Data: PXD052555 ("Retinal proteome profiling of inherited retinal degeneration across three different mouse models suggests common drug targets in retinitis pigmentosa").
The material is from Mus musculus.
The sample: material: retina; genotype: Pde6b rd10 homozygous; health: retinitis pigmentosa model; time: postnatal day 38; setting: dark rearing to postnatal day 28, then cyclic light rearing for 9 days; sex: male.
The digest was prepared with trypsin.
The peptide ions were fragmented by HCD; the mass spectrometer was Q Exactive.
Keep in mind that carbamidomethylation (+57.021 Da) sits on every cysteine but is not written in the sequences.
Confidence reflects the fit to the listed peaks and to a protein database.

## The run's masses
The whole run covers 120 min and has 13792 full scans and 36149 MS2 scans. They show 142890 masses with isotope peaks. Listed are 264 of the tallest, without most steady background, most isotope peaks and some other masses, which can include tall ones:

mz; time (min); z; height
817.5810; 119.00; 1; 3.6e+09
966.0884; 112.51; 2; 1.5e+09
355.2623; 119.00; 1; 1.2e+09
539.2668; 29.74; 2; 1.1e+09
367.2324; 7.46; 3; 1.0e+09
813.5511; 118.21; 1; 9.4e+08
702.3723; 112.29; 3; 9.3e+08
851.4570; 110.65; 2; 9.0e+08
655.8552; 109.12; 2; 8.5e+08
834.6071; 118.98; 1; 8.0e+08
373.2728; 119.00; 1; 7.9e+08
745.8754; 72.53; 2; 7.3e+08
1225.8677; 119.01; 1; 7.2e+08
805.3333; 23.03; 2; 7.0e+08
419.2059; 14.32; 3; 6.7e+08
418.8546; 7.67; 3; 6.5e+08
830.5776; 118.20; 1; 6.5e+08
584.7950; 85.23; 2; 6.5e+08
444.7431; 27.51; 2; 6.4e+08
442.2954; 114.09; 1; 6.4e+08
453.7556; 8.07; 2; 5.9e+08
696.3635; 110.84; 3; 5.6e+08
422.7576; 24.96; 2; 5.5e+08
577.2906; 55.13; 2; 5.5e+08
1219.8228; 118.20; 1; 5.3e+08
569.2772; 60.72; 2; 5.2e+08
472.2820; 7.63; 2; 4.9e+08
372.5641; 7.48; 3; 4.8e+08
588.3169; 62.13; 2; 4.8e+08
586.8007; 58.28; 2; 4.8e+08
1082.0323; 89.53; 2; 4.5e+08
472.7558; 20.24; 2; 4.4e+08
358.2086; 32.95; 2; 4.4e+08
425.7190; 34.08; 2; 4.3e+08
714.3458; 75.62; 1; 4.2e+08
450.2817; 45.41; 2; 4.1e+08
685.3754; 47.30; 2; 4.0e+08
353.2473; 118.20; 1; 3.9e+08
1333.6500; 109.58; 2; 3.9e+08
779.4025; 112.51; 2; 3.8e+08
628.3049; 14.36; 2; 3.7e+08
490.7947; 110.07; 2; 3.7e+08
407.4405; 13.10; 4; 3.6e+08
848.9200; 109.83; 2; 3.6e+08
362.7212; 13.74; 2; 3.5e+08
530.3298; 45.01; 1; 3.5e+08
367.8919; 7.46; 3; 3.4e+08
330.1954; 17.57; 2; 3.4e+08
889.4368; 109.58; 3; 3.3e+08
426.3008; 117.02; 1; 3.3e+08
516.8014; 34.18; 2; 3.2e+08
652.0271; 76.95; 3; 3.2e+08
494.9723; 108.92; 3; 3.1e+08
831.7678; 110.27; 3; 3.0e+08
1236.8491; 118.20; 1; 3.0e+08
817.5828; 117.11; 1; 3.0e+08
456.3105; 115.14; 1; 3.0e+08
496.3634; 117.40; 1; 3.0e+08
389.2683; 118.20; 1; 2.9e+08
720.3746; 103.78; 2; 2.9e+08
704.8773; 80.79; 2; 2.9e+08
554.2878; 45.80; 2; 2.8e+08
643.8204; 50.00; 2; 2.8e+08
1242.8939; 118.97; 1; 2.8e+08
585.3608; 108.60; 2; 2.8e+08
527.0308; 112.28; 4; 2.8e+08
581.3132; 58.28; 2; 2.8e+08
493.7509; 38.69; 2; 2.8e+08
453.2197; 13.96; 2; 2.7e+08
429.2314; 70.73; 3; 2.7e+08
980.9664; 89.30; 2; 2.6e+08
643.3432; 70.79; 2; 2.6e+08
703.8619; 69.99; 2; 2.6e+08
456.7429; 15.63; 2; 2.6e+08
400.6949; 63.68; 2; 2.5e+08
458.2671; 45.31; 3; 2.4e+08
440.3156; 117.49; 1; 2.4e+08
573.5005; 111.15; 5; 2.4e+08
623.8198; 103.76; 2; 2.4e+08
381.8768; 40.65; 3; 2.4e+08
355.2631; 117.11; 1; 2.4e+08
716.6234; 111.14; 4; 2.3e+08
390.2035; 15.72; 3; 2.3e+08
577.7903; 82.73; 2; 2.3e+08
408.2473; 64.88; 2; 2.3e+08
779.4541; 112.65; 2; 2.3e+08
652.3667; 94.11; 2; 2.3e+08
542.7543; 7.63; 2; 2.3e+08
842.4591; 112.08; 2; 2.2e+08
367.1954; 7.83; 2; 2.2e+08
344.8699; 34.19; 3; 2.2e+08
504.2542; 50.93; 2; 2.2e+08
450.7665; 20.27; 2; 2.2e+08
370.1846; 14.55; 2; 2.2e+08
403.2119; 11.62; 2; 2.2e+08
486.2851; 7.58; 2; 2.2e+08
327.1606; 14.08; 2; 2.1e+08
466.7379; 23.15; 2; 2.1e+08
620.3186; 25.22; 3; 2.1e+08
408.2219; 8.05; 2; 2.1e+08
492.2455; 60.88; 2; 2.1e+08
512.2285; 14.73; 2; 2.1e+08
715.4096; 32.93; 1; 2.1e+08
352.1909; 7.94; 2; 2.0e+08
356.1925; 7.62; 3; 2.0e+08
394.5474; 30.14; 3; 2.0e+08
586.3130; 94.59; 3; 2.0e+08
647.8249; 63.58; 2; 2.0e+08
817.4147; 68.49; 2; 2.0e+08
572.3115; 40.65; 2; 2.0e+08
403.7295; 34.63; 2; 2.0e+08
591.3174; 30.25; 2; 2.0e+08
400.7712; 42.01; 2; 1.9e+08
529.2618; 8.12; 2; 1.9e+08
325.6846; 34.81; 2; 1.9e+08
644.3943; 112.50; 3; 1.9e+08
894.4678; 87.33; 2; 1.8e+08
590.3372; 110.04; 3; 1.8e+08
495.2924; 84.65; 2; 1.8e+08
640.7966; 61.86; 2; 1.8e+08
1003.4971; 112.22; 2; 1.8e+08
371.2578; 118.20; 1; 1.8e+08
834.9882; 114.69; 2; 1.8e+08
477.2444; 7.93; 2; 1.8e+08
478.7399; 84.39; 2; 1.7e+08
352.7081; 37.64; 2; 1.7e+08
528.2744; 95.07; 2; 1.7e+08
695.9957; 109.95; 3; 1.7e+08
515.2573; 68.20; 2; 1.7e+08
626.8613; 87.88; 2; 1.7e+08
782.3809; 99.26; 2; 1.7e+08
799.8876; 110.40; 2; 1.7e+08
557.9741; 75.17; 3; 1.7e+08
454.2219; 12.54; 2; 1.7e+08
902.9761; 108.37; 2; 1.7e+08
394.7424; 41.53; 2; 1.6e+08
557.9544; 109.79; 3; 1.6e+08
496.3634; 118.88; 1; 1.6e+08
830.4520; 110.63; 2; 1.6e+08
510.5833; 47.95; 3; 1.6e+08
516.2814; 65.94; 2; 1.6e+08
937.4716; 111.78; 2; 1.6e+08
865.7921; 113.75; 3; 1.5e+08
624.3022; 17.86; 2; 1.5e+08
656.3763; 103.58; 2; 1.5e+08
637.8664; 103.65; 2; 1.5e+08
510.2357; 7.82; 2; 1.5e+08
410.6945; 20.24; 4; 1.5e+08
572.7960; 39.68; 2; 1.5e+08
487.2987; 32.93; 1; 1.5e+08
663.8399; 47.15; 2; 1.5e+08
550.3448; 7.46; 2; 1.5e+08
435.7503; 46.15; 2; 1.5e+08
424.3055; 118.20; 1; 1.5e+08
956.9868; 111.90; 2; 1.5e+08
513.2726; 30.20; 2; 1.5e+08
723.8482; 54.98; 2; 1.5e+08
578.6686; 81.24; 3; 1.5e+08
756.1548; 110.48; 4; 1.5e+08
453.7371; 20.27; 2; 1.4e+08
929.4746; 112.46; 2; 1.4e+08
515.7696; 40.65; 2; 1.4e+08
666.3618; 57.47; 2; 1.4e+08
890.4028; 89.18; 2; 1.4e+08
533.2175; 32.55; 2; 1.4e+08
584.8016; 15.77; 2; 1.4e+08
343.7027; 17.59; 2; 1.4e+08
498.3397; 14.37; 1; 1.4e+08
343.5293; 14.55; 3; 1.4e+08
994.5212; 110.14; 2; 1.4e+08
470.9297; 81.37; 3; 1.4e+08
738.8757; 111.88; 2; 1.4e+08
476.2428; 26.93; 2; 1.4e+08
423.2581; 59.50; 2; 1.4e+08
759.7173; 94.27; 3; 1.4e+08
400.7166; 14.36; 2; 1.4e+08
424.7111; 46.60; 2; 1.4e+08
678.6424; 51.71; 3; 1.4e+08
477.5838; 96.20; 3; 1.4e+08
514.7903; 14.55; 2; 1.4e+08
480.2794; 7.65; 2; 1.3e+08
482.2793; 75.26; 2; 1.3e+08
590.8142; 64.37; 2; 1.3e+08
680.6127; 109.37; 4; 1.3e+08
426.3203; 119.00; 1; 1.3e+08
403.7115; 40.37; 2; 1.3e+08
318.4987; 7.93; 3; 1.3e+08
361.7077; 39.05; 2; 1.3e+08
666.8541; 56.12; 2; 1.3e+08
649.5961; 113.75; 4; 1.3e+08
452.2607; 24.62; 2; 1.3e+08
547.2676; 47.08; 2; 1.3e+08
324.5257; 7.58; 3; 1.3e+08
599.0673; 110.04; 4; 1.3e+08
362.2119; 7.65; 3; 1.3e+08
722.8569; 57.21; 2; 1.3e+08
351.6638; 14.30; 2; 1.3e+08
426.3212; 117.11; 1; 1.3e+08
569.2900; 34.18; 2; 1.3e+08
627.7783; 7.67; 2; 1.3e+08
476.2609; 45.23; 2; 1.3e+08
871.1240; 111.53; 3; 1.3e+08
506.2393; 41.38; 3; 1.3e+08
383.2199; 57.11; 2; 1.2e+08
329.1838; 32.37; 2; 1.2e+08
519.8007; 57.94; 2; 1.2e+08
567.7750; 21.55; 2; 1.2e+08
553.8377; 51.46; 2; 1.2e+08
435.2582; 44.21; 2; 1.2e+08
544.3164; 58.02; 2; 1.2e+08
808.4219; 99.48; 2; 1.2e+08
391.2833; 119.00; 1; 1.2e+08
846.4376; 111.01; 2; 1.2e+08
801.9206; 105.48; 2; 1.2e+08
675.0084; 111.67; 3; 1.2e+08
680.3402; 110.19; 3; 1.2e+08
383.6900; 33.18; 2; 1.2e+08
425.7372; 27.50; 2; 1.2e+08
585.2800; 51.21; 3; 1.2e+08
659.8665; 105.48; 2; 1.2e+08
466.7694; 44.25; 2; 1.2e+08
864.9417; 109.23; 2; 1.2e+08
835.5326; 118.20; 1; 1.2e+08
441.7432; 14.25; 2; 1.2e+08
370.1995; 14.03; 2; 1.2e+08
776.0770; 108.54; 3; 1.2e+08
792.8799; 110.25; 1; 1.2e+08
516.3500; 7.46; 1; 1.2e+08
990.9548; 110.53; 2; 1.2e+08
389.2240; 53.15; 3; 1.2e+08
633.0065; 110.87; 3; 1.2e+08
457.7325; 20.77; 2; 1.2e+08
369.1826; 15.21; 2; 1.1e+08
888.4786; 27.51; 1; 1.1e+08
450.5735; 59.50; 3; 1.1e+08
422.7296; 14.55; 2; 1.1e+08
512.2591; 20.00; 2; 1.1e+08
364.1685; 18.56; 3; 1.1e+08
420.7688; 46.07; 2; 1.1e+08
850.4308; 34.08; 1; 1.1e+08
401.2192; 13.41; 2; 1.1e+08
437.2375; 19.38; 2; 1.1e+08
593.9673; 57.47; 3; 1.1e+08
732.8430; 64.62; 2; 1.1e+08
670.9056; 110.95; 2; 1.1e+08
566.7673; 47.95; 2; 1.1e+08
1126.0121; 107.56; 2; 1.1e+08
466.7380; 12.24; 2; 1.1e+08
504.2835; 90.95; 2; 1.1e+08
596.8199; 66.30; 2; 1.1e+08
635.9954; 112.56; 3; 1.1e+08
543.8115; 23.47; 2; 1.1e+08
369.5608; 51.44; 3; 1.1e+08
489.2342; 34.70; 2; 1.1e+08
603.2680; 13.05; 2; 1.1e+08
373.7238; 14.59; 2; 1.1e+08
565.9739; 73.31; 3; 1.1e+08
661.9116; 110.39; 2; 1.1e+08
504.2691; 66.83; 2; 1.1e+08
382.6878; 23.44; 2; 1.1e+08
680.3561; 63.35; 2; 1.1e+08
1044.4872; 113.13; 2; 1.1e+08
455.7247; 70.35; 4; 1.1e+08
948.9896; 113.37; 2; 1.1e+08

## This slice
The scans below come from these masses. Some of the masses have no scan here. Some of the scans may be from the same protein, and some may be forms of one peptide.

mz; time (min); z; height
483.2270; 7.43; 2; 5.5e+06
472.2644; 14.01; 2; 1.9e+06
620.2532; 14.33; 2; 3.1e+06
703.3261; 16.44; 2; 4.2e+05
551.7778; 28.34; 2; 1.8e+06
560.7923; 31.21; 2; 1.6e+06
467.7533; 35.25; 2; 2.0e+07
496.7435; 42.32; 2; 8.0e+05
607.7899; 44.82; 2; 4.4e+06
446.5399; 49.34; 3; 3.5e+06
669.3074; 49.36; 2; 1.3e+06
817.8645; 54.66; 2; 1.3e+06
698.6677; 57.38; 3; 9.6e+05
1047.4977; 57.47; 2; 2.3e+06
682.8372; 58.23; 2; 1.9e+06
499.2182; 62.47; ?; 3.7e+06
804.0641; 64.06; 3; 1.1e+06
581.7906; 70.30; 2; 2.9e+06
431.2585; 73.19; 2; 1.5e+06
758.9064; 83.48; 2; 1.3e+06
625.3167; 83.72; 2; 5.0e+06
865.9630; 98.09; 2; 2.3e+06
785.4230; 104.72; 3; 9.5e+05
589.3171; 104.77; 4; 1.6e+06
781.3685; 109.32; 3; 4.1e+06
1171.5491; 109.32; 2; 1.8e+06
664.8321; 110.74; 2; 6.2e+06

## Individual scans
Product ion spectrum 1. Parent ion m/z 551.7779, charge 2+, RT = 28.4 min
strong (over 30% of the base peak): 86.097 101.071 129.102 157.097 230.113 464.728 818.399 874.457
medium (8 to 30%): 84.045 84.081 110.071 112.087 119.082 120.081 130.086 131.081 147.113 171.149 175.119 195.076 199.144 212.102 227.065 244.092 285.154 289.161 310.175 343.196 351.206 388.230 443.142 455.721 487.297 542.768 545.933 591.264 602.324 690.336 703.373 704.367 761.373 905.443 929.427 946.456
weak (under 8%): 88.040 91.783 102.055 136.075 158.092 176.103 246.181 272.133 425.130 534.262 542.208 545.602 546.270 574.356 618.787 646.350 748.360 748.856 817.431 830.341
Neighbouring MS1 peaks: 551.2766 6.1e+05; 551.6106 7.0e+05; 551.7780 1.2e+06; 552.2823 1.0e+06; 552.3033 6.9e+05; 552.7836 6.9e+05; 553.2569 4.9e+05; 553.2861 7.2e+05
Interpretation: GVQDTDVVNR
Estimated probability: 99%
From: Hexokinase HKDC1 (Hkdc1, Q91W97)
Peak assignments: 84.045 (immonium Q-NH3), 88.040 (immonium D), 101.071 (immonium Q), 112.087 (immonium R-NH3), 129.102 (a2), 157.097 (b2), 158.092 (y1-NH3), 175.119 (y1), 272.133 (y2-NH3), 285.154 (b3), 289.161 (y2), 388.230 (y3), 464.728 (y8-H2O++), 487.297 (y4), 542.768 (prec-H2O++), 602.324 (y5), 703.373 (y6), 818.399 (y7), 929.427 (y8-NH3), 946.456 (y8)
Looks chimeric with: TQLAVCQQR [z=2] - 230.113 (b2), 343.196 (b3), 591.264 (y4), 690.336 (y5), 761.373 (y6), 874.457 (y7)

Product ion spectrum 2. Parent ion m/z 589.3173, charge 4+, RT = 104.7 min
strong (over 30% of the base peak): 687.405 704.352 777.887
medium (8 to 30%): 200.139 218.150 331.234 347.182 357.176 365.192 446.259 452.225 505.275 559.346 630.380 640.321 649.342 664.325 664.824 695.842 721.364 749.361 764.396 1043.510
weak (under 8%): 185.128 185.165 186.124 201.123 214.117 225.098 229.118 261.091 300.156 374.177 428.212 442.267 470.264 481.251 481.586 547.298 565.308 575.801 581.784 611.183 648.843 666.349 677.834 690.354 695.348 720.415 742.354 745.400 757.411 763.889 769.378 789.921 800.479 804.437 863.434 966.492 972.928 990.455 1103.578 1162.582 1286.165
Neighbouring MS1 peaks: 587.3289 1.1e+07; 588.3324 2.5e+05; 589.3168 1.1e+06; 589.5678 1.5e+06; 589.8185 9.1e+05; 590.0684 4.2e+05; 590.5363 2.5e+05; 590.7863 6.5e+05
Interpretation: NIHSLTAQEREQFLGALDLAK
Estimated probability: 99%
From: L-dopachrome tautomerase (Dct, P29812)
Peak assignments: 185.128 (internal AL), 200.139 (a2), 201.123 (y2-NH3), 218.150 (y2), 225.098 (internal HS), 229.118 (internal LD), 300.156 (internal ALD), 331.234 (y3), 347.182 (b3-H2O), 357.176 (internal GALD), 365.192 (b3), 446.259 (y4), 452.225 (b4), 547.298 (b5-H2O), 559.346 (y5), 565.308 (b5), 575.801 (b10++), 630.380 (y6), 640.321 (b11++), 666.349 (b6), 687.405 (y7), 695.348 (b12-H2O++), 695.842 (b12-NH3++), 704.352 (b12++), 745.400 (y13++), 769.378 (b13-NH3++), 777.887 (b13++), 800.479 (y8)

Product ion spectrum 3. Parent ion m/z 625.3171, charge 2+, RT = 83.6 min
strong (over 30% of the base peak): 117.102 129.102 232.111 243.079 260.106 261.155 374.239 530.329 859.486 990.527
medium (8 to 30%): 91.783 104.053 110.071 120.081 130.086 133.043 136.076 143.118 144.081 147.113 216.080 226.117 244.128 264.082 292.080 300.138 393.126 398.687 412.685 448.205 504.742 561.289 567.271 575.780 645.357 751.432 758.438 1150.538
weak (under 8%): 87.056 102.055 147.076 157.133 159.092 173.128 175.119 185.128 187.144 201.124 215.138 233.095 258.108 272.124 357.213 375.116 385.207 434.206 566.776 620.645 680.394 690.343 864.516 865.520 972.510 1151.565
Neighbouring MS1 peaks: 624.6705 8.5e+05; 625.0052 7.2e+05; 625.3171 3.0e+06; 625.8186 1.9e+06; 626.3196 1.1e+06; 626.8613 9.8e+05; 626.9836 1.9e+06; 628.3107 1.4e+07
Interpretation: VCMTLDGVLNK
Estimated probability: 99%
From: L-dopachrome tautomerase (Dct, P29812)
Peak assignments: 87.056 (immonium N), 104.053 (immonium M), 129.102 (y1-H2O), 130.086 (y1-NH3), 133.043 (immonium C(cam)), 147.113 (y1), 187.144 (internal TL-CO), 215.138 (internal TL), 232.111 (a2), 233.095 (internal MT), 244.128 (y2-NH3), 260.106 (b2), 261.155 (y2), 264.082 (internal CM-CO), 272.124 (internal DGV), 292.080 (internal CM), 357.213 (y3-NH3), 374.239 (y3), 375.116 (internal CMT-H2O), 385.207 (internal LDGV), 393.126 (internal CMT), 530.329 (y5), 566.776 (y10-H2O++), 567.271 (y10-NH3++), 575.780 (y10++), 645.357 (y6), 758.438 (y7), 859.486 (y8), 972.510 (y9-H2O), 990.527 (y9)

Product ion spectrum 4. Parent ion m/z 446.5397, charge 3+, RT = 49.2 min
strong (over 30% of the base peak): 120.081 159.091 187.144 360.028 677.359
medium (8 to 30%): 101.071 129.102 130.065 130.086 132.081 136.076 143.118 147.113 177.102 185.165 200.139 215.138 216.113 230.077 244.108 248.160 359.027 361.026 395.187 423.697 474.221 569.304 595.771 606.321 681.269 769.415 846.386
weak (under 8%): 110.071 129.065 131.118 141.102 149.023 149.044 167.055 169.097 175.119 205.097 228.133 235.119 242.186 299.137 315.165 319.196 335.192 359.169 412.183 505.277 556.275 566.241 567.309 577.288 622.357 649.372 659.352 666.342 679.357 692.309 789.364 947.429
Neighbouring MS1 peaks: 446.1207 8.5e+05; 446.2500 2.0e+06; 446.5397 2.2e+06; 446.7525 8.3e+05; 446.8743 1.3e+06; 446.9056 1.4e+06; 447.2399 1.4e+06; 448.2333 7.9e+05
Interpretation: FGWTGPDCNRK
Estimated probability: 99%
From: L-dopachrome tautomerase (Dct, P29812)
Peak assignments: 120.081 (immonium F), 129.102 (y1-H2O), 130.086 (y1-NH3), 147.113 (y1), 159.091 (immonium W), 177.102 (a2), 205.097 (b2), 395.187 (y6++), 423.697 (y7++), 474.221 (y8++), 577.288 (y4), 595.771 (y10++), 692.309 (y5), 789.364 (y6), 846.386 (y7), 947.429 (y8)
Looks chimeric with: GAVDGGLSIPHSTK [z=3] - 129.065 (b2), 228.133 (b3), 248.160 (y2), 335.192 (y3), 569.304 (y5), 769.415 (y7)

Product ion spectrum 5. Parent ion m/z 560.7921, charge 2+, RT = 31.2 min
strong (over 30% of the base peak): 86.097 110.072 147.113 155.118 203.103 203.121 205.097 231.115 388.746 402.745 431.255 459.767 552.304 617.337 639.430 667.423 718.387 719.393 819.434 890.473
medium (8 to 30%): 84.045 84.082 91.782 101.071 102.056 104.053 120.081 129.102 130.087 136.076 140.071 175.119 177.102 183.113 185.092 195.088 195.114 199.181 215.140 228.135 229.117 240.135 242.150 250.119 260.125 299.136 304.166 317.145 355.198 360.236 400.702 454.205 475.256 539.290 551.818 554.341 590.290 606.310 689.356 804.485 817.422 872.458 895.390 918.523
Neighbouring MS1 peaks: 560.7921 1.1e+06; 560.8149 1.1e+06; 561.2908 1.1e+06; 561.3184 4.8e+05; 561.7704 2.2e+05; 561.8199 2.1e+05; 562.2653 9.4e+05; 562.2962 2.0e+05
Interpretation: GFVQVDDGRK
Estimated probability: 90%
Lower-ranked matches: VMATTGGTNLR, probability 5%
The evidence is split between these peptides.
From: Arginine--tRNA ligase, cytoplasmic (Rars1, Q9D0I9)
Peak assignments (first sequence): 84.045 (immonium Q-NH3), 84.082 (immonium K-NH3), 101.071 (immonium Q), 120.081 (immonium F), 129.102 (y1-H2O), 130.087 (y1-NH3), 147.113 (y1), 177.102 (a2), 205.097 (b2), 304.166 (b3), 360.236 (y3), 400.702 (y7-NH3++), 475.256 (y4), 590.290 (y5), 689.356 (y6), 817.422 (y7)

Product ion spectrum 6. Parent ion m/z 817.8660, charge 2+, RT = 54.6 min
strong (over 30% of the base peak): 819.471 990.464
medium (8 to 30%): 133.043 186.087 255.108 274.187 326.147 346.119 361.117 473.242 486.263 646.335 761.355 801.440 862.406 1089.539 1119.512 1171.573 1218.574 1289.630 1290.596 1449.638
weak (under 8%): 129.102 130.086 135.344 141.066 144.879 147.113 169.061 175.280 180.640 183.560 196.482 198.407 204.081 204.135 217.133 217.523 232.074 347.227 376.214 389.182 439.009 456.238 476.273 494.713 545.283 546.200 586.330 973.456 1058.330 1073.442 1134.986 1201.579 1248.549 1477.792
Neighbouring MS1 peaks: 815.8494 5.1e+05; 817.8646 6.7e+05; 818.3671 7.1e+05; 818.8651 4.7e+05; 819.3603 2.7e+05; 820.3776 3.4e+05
Interpretation: GQCAEVQTDTRPWS
Estimated probability: 99%
From: L-dopachrome tautomerase (Dct, P29812)
Peak assignments: 133.043 (immonium C(cam)), 169.061 (b2-NH3), 186.087 (b2), 346.119 (b3), 361.117 (internal CAE), 389.182 (y3), 545.283 (y4), 546.200 (b5), 646.335 (y5), 761.355 (y6), 862.406 (y7), 990.464 (y8), 1089.539 (y9), 1218.574 (y10), 1449.638 (y12)

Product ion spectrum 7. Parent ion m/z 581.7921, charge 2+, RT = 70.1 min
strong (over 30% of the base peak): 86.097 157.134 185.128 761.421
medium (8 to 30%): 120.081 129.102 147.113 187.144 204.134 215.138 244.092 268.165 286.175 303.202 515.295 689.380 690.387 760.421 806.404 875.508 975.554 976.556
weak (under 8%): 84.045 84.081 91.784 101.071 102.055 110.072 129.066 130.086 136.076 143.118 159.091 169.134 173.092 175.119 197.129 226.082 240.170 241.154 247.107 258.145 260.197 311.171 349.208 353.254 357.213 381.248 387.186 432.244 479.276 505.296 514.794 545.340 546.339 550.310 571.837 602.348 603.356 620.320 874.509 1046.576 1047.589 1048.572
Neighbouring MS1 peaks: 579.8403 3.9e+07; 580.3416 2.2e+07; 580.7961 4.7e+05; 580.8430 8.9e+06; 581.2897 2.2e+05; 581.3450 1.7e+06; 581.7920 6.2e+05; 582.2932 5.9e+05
Interpretation: ENIWDGVTTK
Estimated probability: 99%
From: Protein kinase C beta type (Prkcb, P68404)
Peak assignments: 84.045 (immonium E-H2O), 84.081 (immonium K-NH3), 86.097 (immonium L/I), 102.055 (a1), 129.102 (y1-H2O), 130.086 (y1-NH3), 147.113 (y1), 159.091 (immonium W), 226.082 (b2-H2O), 244.092 (b2), 258.145 (internal GVT), 349.208 (y3), 505.296 (y5), 620.320 (y6), 806.404 (y7)

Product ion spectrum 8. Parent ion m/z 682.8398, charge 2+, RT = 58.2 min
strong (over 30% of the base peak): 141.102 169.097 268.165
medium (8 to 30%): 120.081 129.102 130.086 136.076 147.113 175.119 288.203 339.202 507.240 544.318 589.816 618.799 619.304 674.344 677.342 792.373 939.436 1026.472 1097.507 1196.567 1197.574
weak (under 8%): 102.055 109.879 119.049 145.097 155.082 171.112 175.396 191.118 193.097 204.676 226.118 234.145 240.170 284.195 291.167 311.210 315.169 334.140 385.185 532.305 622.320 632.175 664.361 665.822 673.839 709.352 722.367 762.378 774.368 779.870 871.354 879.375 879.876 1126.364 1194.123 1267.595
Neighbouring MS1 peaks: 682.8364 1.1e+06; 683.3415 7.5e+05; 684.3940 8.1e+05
Interpretation: not identified

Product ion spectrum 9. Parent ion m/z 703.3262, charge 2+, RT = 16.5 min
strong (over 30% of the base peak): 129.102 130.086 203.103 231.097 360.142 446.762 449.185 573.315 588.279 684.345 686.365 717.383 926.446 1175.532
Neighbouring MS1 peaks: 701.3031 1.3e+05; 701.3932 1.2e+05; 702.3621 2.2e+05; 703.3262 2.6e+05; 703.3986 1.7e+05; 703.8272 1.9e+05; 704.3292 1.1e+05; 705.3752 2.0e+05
Interpretation: TEEEAEVREGEK
Estimated probability: 75%
From: Pinin (Pnn, O35691), if the peptide is right
Peak assignments: 129.102 (y1-H2O), 130.086 (y1-NH3), 203.103 (a2), 231.097 (b2), 360.142 (b3), 588.279 (y10++), 717.383 (y6), 1175.532 (y10)

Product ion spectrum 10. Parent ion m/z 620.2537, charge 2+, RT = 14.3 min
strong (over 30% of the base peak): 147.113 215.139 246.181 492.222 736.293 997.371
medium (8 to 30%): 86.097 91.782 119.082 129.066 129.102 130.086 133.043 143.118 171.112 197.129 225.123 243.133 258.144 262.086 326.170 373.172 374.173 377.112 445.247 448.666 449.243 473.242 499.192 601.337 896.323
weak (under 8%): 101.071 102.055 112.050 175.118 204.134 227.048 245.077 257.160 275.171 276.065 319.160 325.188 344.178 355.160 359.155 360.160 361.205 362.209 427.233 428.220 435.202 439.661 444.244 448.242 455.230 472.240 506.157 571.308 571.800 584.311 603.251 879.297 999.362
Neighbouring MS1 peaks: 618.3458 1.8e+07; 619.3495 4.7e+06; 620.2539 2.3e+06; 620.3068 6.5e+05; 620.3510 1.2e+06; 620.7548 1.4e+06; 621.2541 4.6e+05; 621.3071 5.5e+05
Interpretation: EITCDEGCQK
Estimated probability: 99%
From: Odorant-binding protein 1b (Obp1b, A2AEP0)
Peak assignments: 86.097 (immonium L/I), 101.071 (immonium Q), 102.055 (a1), 129.102 (y1-H2O), 130.086 (y1-NH3), 133.043 (immonium C(cam)), 147.113 (y1), 215.139 (a2), 225.123 (b2-H2O), 243.133 (b2), 245.077 (internal DE), 257.160 (y2-H2O), 258.144 (y2-NH3), 262.086 (internal TC), 275.171 (y2), 276.065 (internal CD), 326.170 (b3-H2O), 344.178 (b3), 377.112 (internal TCD), 435.202 (y3), 439.661 (y7-H2O++), 448.666 (y7++), 492.222 (y4), 499.192 (y8++), 506.157 (internal TCDE), 603.251 (y5-H2O), 736.293 (y6), 879.297 (y7-NH3), 896.323 (y7), 997.371 (y8)

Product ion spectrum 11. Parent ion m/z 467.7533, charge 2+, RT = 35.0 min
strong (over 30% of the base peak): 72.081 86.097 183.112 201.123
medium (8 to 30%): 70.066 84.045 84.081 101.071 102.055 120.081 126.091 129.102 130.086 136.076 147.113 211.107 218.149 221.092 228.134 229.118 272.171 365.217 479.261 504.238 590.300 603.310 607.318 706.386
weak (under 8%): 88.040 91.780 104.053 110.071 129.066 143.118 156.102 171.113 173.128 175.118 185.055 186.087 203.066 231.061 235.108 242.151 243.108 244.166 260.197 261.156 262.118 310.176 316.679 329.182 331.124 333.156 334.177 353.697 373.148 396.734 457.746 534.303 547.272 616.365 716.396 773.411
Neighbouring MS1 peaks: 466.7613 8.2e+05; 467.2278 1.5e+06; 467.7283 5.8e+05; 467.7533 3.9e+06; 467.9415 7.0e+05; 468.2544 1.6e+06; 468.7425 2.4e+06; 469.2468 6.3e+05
Interpretation: EVVQNFAK
Estimated probability: 99%
From: Coactosin-like protein (Cotl1, Q9CQI6)
Peak assignments: 72.081 (immonium V), 84.045 (immonium E-H2O), 84.081 (immonium K-NH3), 101.071 (immonium Q), 102.055 (a1), 120.081 (immonium F), 129.102 (y1-H2O), 130.086 (y1-NH3), 147.113 (y1), 201.123 (a2), 211.107 (b2-H2O), 218.149 (y2), 228.134 (internal VQ), 229.118 (b2), 243.108 (internal QN), 262.118 (internal NF), 310.176 (b3-H2O), 333.156 (internal NFA), 353.697 (y6++), 365.217 (y3), 479.261 (y4), 607.318 (y5), 706.386 (y6)

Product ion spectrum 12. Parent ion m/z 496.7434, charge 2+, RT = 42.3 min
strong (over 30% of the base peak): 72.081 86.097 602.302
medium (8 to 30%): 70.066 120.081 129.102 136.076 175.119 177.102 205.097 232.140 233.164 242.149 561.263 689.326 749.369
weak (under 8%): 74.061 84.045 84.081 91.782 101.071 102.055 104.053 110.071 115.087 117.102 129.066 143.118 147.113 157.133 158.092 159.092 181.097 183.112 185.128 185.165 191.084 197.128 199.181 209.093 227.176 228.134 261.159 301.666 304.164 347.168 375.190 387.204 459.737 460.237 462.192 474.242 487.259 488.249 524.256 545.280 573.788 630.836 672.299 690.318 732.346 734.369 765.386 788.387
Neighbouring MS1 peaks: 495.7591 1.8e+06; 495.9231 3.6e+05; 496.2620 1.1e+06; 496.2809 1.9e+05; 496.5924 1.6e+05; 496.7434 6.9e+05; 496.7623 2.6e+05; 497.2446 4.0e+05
Against scan 5, the neutral mass is about 128.10 Da lighter. Shared peaks include that scan's b2 and b3. Moved by the same mass: scan 5's y3 to 232.140 (y2 here), y5 to 462.192 (y4 here), y6 to 561.263 (y5 here), y7 to 689.326 (y6 here).
Interpretation: GFVQVDDGR
Estimated probability: 99%
From: Arginine--tRNA ligase, cytoplasmic (Rars1, Q9D0I9)
Peak assignments: 72.081 (immonium V), 84.045 (immonium Q-NH3), 101.071 (immonium Q), 120.081 (immonium F), 158.092 (y1-NH3), 175.119 (y1), 177.102 (a2), 205.097 (b2), 232.140 (y2), 304.164 (b3), 347.168 (y3), 462.192 (y4), 561.263 (y5), 672.299 (y6-NH3), 689.326 (y6), 788.387 (y7)
Looks chimeric with: GALFGANANR [z=2] - 129.066 (b2), 242.149 (b3), 474.242 (y4), 545.280 (y5), 602.302 (y6), 749.369 (y7)

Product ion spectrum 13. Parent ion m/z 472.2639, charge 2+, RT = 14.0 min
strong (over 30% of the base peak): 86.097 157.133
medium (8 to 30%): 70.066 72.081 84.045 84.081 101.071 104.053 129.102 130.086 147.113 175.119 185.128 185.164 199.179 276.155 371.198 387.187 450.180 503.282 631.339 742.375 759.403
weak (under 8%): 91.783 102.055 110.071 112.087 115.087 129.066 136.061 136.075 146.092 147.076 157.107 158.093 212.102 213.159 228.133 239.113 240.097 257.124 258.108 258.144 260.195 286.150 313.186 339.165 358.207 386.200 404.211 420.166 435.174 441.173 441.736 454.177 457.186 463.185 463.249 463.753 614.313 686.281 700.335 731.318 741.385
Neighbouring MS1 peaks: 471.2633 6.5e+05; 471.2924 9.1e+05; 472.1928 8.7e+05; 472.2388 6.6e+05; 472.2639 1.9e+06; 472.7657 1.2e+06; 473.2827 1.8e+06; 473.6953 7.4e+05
Interpretation: AIQQVQEK
Estimated probability: 99%
From: Nuclear mitotic apparatus protein 1 (Numa1, E9Q7G0)
Peak assignments: 72.081 (immonium V), 84.045 (immonium E-H2O), 84.081 (immonium K-NH3), 86.097 (immonium L/I), 101.071 (immonium Q), 102.055 (immonium E), 129.102 (y1-H2O), 130.086 (y1-NH3), 147.113 (y1), 157.133 (a2), 185.128 (b2), 228.133 (internal QV), 240.097 (internal QE-H2O), 257.124 (internal QQ), 258.108 (internal QE), 258.144 (y2-H2O), 276.155 (y2), 313.186 (b3), 371.198 (y6-H2O++), 386.200 (y3-H2O), 387.187 (y3-NH3), 404.211 (y3), 463.753 (prec-NH3++), 503.282 (y4), 614.313 (y5-NH3), 631.339 (y5), 741.385 (y6-H2O), 742.375 (y6-NH3), 759.403 (y6)

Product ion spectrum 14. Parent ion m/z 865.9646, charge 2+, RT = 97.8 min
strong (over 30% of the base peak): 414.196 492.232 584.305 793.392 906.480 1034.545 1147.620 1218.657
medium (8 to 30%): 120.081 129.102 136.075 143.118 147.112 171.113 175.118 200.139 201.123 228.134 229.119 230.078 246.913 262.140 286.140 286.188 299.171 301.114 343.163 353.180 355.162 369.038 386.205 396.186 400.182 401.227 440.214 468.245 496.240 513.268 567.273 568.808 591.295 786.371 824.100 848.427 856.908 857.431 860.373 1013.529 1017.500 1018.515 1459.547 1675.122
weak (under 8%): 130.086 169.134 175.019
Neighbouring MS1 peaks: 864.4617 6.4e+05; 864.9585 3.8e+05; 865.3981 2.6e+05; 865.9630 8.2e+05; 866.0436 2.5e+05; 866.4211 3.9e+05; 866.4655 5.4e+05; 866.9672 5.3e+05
Interpretation: VADNLAIQLTTVTEDK
Estimated probability: 99%
From: Interleukin enhancer-binding factor 3 (Ilf3, Q9Z1X4)
Peak assignments: 129.102 (y1-H2O), 130.086 (y1-NH3), 143.118 (a2), 147.112 (y1), 171.113 (b2), 200.139 (internal NL-CO), 201.123 (internal TV), 228.134 (internal NL), 230.078 (internal DN), 262.140 (y2), 286.140 (b3), 299.171 (internal NLA), 301.114 (internal ADN), 343.163 (internal DNL), 400.182 (b4), 414.196 (internal ADNL), 492.232 (y4), 496.240 (b5-NH3), 513.268 (b5), 567.273 (b6-NH3), 584.305 (b6), 591.295 (y5), 793.392 (y7), 906.480 (y8), 1017.500 (y9-NH3), 1034.545 (y9), 1147.620 (y10), 1218.657 (y11)

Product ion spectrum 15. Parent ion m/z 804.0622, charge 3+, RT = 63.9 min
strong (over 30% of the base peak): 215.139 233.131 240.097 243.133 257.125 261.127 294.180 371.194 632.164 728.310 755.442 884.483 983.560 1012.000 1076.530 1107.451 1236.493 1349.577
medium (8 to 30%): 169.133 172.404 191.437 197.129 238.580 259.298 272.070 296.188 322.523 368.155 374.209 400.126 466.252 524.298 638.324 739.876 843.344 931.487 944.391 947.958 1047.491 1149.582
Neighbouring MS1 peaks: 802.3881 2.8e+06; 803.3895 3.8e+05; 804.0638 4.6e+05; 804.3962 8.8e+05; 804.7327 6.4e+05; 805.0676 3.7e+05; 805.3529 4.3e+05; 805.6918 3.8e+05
Interpretation: LEQQCQQQQQQVEGLTHSLK
Estimated probability: 90%
From: Nuclear mitotic apparatus protein 1 (Numa1, E9Q7G0)
Peak assignments: 215.139 (a2), 243.133 (b2), 371.194 (b3), 739.876 (y13-NH3++), 755.442 (y7), 884.483 (y8), 947.958 (y16-NH3++), 983.560 (y9), 1012.000 (y17-NH3++)

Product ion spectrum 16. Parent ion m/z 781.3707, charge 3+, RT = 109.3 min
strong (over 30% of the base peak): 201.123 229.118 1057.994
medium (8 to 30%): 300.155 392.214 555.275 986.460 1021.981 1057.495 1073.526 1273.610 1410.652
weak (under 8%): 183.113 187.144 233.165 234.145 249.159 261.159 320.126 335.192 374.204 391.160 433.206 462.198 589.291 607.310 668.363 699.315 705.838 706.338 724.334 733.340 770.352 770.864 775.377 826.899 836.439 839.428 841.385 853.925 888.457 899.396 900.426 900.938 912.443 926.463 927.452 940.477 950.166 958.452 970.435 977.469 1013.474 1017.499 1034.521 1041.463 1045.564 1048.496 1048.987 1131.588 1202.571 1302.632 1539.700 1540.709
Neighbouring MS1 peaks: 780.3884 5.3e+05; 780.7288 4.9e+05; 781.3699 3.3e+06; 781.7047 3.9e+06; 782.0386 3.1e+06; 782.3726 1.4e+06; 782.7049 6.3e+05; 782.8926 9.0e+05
Interpretation: DIAAGDFIEHAEFSGNLYGTSK
Estimated probability: 99%
From: Guanylate kinase (Guk1, Q64520)
Peak assignments: 201.123 (a2), 229.118 (b2), 234.145 (y2), 300.155 (b3), 320.126 (internal GDF), 335.192 (y3), 374.204 (y4-H2O), 391.160 (internal AGDF), 392.214 (y4), 555.275 (y5), 668.363 (y6), 705.838 (y13++), 706.338 (y13++ M+1), 770.352 (y14++), 775.377 (prec-H2O+++), 826.899 (y15++), 839.428 (y8), 900.426 (y16++), 926.463 (y9), 986.460 (y18++), 1013.474 (y19-NH3++), 1021.981 (y19++), 1048.496 (y20-H2O++), 1048.987 (y20-NH3++), 1057.495 (y20++), 1057.994 (y20++ M+1), 1073.526 (y10), 1202.571 (y11), 1273.610 (y12), 1410.652 (y13), 1539.700 (y14), 1540.709 (y14 M+1)
Looks chimeric with: FLGDIEIWNQAEK [z=2] - 261.159 (b2), 433.206 (b4), 589.291 (y5), 888.457 (y7), 1017.499 (y8), 1302.632 (y11)

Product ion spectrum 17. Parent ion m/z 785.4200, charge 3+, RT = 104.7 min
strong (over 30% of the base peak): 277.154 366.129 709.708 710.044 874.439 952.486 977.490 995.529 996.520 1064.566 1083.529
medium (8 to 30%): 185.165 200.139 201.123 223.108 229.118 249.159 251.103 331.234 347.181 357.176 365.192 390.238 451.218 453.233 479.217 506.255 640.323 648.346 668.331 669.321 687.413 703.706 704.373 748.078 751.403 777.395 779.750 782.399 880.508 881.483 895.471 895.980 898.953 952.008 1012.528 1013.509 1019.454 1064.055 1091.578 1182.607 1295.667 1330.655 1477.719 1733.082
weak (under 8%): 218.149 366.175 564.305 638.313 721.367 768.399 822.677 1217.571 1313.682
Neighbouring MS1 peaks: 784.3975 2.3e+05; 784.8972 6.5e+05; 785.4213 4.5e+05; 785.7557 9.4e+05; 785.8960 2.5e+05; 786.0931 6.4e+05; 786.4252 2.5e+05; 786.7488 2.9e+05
The same neutral mass as scan 2, at another charge and at about the same time. Recurring here: that scan's b3, b11++, y2 and y3.
Interpretation: NIHSLTAQEREQFLGALDLAK
Estimated probability: 90%
From: L-dopachrome tautomerase (Dct, P29812)
Peak assignments: 200.139 (a2), 201.123 (y2-NH3), 218.149 (y2), 331.234 (y3), 347.181 (b3-H2O), 365.192 (b3), 640.323 (b11++), 648.346 (b6-H2O), 709.708 (y19+++), 710.044 (y19+++ M+1), 779.750 (prec-NH3+++), 895.471 (y16++), 895.980 (y16++ M+1), 952.008 (y17++), 995.529 (y18++), 1064.055 (y19++), 1064.566 (y19++ M+1)

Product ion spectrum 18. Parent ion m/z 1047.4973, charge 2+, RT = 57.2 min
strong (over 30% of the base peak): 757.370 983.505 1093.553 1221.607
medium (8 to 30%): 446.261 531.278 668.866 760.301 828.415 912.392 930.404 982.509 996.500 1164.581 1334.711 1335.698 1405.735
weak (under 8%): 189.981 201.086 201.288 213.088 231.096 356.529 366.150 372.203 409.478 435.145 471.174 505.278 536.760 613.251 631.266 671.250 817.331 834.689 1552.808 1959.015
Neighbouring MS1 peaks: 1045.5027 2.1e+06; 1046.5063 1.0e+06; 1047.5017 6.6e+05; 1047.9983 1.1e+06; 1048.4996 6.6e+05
Interpretation: EEETEAAIGAPPAAPEGPETK
Estimated probability: 90%
From: Transcription intermediary factor 1-beta (Trim28, Q62318)
Peak assignments: 201.086 (internal EA), 231.096 (a2), 471.174 (b4-H2O), 531.278 (y5), 671.250 (b6-H2O), 757.370 (y7), 760.301 (b7), 828.415 (y8), 912.392 (b9-H2O), 930.404 (b9), 996.500 (y10), 1093.553 (y11), 1164.581 (y12), 1221.607 (y13), 1405.735 (y15)

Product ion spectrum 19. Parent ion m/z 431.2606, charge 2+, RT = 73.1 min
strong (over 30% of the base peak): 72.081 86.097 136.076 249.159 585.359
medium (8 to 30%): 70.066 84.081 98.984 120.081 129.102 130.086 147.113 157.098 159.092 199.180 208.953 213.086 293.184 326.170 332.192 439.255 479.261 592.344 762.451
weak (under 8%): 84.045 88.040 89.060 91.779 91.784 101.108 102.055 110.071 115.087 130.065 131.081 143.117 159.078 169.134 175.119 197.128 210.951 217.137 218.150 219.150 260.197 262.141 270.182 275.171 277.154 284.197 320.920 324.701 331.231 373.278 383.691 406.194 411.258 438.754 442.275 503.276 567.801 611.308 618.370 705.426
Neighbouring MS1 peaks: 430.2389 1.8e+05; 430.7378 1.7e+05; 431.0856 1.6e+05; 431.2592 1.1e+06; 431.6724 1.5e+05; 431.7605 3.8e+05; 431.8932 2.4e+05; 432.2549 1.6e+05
Interpretation: VGLLFGGAK
Estimated probability: 90%
From: Hexokinase HKDC1 (Hkdc1, Q91W97)
Peak assignments: 72.081 (immonium V), 84.081 (immonium K-NH3), 86.097 (immonium L/I), 101.108 (immonium K), 120.081 (immonium F), 129.102 (a2), 130.086 (y1-NH3), 147.113 (y1), 157.098 (b2), 218.150 (y2), 270.182 (b3), 275.171 (y3), 284.197 (internal GLL), 332.192 (y4), 479.261 (y5), 592.344 (y6), 705.426 (y7), 762.451 (y8)

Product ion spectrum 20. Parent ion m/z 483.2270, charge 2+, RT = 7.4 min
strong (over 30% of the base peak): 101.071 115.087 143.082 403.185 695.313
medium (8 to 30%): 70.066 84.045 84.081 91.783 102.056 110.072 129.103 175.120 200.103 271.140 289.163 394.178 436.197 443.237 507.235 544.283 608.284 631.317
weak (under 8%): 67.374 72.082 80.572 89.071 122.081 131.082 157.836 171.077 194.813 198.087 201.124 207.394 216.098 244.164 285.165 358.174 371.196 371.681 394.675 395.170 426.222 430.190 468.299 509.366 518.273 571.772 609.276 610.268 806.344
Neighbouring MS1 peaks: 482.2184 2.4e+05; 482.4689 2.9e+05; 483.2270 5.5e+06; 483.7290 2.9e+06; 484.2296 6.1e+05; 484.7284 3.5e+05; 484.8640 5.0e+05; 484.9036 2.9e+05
Interpretation: AAQSTAM(ox)NR
Estimated probability: 99%
From: Vesicle-fusing ATPase (Nsf, P46460)
Peak assignments: 84.045 (immonium Q-NH3), 101.071 (immonium Q), 115.087 (a2), 143.082 (b2), 175.120 (y1), 271.140 (b3), 289.163 (y2), 358.174 (b4), 403.185 (y7-H2O++), 436.197 (y3), 443.237 (y4-CH4SO), 507.235 (y4), 544.283 (y5-CH4SO), 608.284 (y5), 631.317 (y6-CH4SO), 695.313 (y6), 806.344 (y7-NH3)

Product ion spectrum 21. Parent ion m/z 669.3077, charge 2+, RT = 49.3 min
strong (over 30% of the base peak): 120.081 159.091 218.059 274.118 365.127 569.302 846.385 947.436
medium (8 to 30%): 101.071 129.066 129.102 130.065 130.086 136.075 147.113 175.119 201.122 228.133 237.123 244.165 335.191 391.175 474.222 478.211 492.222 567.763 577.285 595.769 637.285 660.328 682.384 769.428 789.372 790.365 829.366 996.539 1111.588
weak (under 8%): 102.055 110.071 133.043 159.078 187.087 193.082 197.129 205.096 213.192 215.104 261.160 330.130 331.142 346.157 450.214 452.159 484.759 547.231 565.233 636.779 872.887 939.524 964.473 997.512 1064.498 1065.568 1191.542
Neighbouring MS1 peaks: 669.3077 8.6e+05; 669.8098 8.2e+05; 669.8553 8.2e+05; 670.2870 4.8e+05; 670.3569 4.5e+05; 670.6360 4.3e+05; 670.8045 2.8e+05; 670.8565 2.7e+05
Same neutral mass as scan 4, in a different charge state and at about the same time. Shared peaks include that scan's b2, y1, y4, y6, y7, y8, y8++ and y10++.
Interpretation: FGWTGPDCNRK
Estimated probability: 99%
From: L-dopachrome tautomerase (Dct, P29812)
Peak assignments: 120.081 (immonium F), 129.102 (y1-H2O), 130.086 (y1-NH3), 133.043 (immonium C(cam)), 147.113 (y1), 159.091 (immonium W), 187.087 (b2-H2O), 205.096 (b2), 391.175 (b3), 474.222 (y8++), 492.222 (b4), 577.285 (y4), 595.769 (y10++), 789.372 (y6), 829.366 (y7-NH3), 846.385 (y7), 947.436 (y8)
Looks chimeric with: GAVDGGLSIPHSTK [z=2] - 129.066 (b2), 228.133 (b3), 335.191 (y3), 569.302 (y5), 682.384 (y6), 939.524 (y9), 996.539 (y10)

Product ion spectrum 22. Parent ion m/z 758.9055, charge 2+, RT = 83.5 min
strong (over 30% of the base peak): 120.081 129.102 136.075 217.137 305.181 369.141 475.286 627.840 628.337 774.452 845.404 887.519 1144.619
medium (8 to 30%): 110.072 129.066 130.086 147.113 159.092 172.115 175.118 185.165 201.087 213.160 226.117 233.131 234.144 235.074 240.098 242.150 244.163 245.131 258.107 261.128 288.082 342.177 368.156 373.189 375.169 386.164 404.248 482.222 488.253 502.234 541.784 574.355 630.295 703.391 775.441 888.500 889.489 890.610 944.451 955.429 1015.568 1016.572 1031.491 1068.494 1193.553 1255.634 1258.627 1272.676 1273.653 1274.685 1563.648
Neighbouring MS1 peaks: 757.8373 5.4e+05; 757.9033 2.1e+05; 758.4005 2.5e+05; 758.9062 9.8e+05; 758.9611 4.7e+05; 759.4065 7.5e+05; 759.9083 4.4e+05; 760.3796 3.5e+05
Interpretation: MIQEQLAEVAVSAK
Estimated probability: 99%
From: Collagen alpha-2(IX) chain (Col9a2, Q07643)
Peak assignments: 129.102 (y1-H2O), 130.086 (y1-NH3), 147.113 (y1), 201.087 (internal AE), 217.137 (a2), 240.098 (internal QE-H2O), 242.150 (internal IQ), 245.131 (b2), 258.107 (internal QE), 305.181 (y3), 368.156 (internal QEQ-H2O), 373.189 (b3), 386.164 (internal QEQ), 404.248 (y4), 475.286 (y5), 502.234 (b4), 574.355 (y6), 627.840 (y12-H2O++), 628.337 (y12-H2O++ M+1), 630.295 (b5), 703.391 (y7), 887.519 (y9), 1015.568 (y10), 1016.572 (y10 M+1), 1144.619 (y11), 1272.676 (y12)

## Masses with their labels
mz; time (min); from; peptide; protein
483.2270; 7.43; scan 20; AAQSTAM(ox)NR; Nsf
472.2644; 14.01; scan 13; AIQQVQEK; Numa1
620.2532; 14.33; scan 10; EITCDEGCQK; Obp1b
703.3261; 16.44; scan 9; TEEEAEVREGEK (uncertain); Pnn, if the peptide is right
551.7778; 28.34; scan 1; GVQDTDVVNR; Hkdc1
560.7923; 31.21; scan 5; GFVQVDDGRK; Rars1
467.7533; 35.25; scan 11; EVVQNFAK; Cotl1
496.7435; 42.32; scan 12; GFVQVDDGR; Rars1
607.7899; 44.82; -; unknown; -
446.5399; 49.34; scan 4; FGWTGPDCNRK; Dct
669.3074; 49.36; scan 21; FGWTGPDCNRK; Dct
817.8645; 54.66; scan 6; GQCAEVQTDTRPWS; Dct
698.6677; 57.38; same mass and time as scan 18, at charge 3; EEETEAAIGAPPAAPEGPETK; Trim28
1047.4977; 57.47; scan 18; EEETEAAIGAPPAAPEGPETK; Trim28
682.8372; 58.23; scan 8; unknown; -
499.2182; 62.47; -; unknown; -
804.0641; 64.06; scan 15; LEQQCQQQQQQVEGLTHSLK; Numa1
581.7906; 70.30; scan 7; ENIWDGVTTK; Prkcb
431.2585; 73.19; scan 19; VGLLFGGAK; Hkdc1
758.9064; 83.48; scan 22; MIQEQLAEVAVSAK; Col9a2
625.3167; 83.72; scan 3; VCMTLDGVLNK; Dct
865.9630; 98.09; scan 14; VADNLAIQLTTVTEDK; Ilf3
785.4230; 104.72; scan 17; NIHSLTAQEREQFLGALDLAK; Dct
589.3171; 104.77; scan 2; NIHSLTAQEREQFLGALDLAK; Dct
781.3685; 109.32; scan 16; DIAAGDFIEHAEFSGNLYGTSK; Guk1
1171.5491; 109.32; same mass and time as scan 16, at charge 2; DIAAGDFIEHAEFSGNLYGTSK; Guk1
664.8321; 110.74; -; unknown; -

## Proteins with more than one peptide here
- Scans 1 and 19: 2 peptides of Hexokinase HKDC1 (Hkdc1, Q91W97). These scans cover residues 179-188 and 316-324 of its 915 residues.
- Scans 2, 3, 4, 6, 17 and 21: 4 peptides of L-dopachrome tautomerase (Dct, P29812). These scans cover residues 28-38, 59-72, 111-121 and 129-149 of its 517 residues.
- Scans 5 and 12: 2 peptides of Arginine--tRNA ligase, cytoplasmic (Rars1, Q9D0I9). These scans cover residues 353-362 of its 660 residues.
- Scans 13 and 15: 2 peptides of Nuclear mitotic apparatus protein 1 (Numa1, E9Q7G0). These scans cover residues 871-878 and 1128-1147 of its 2094 residues.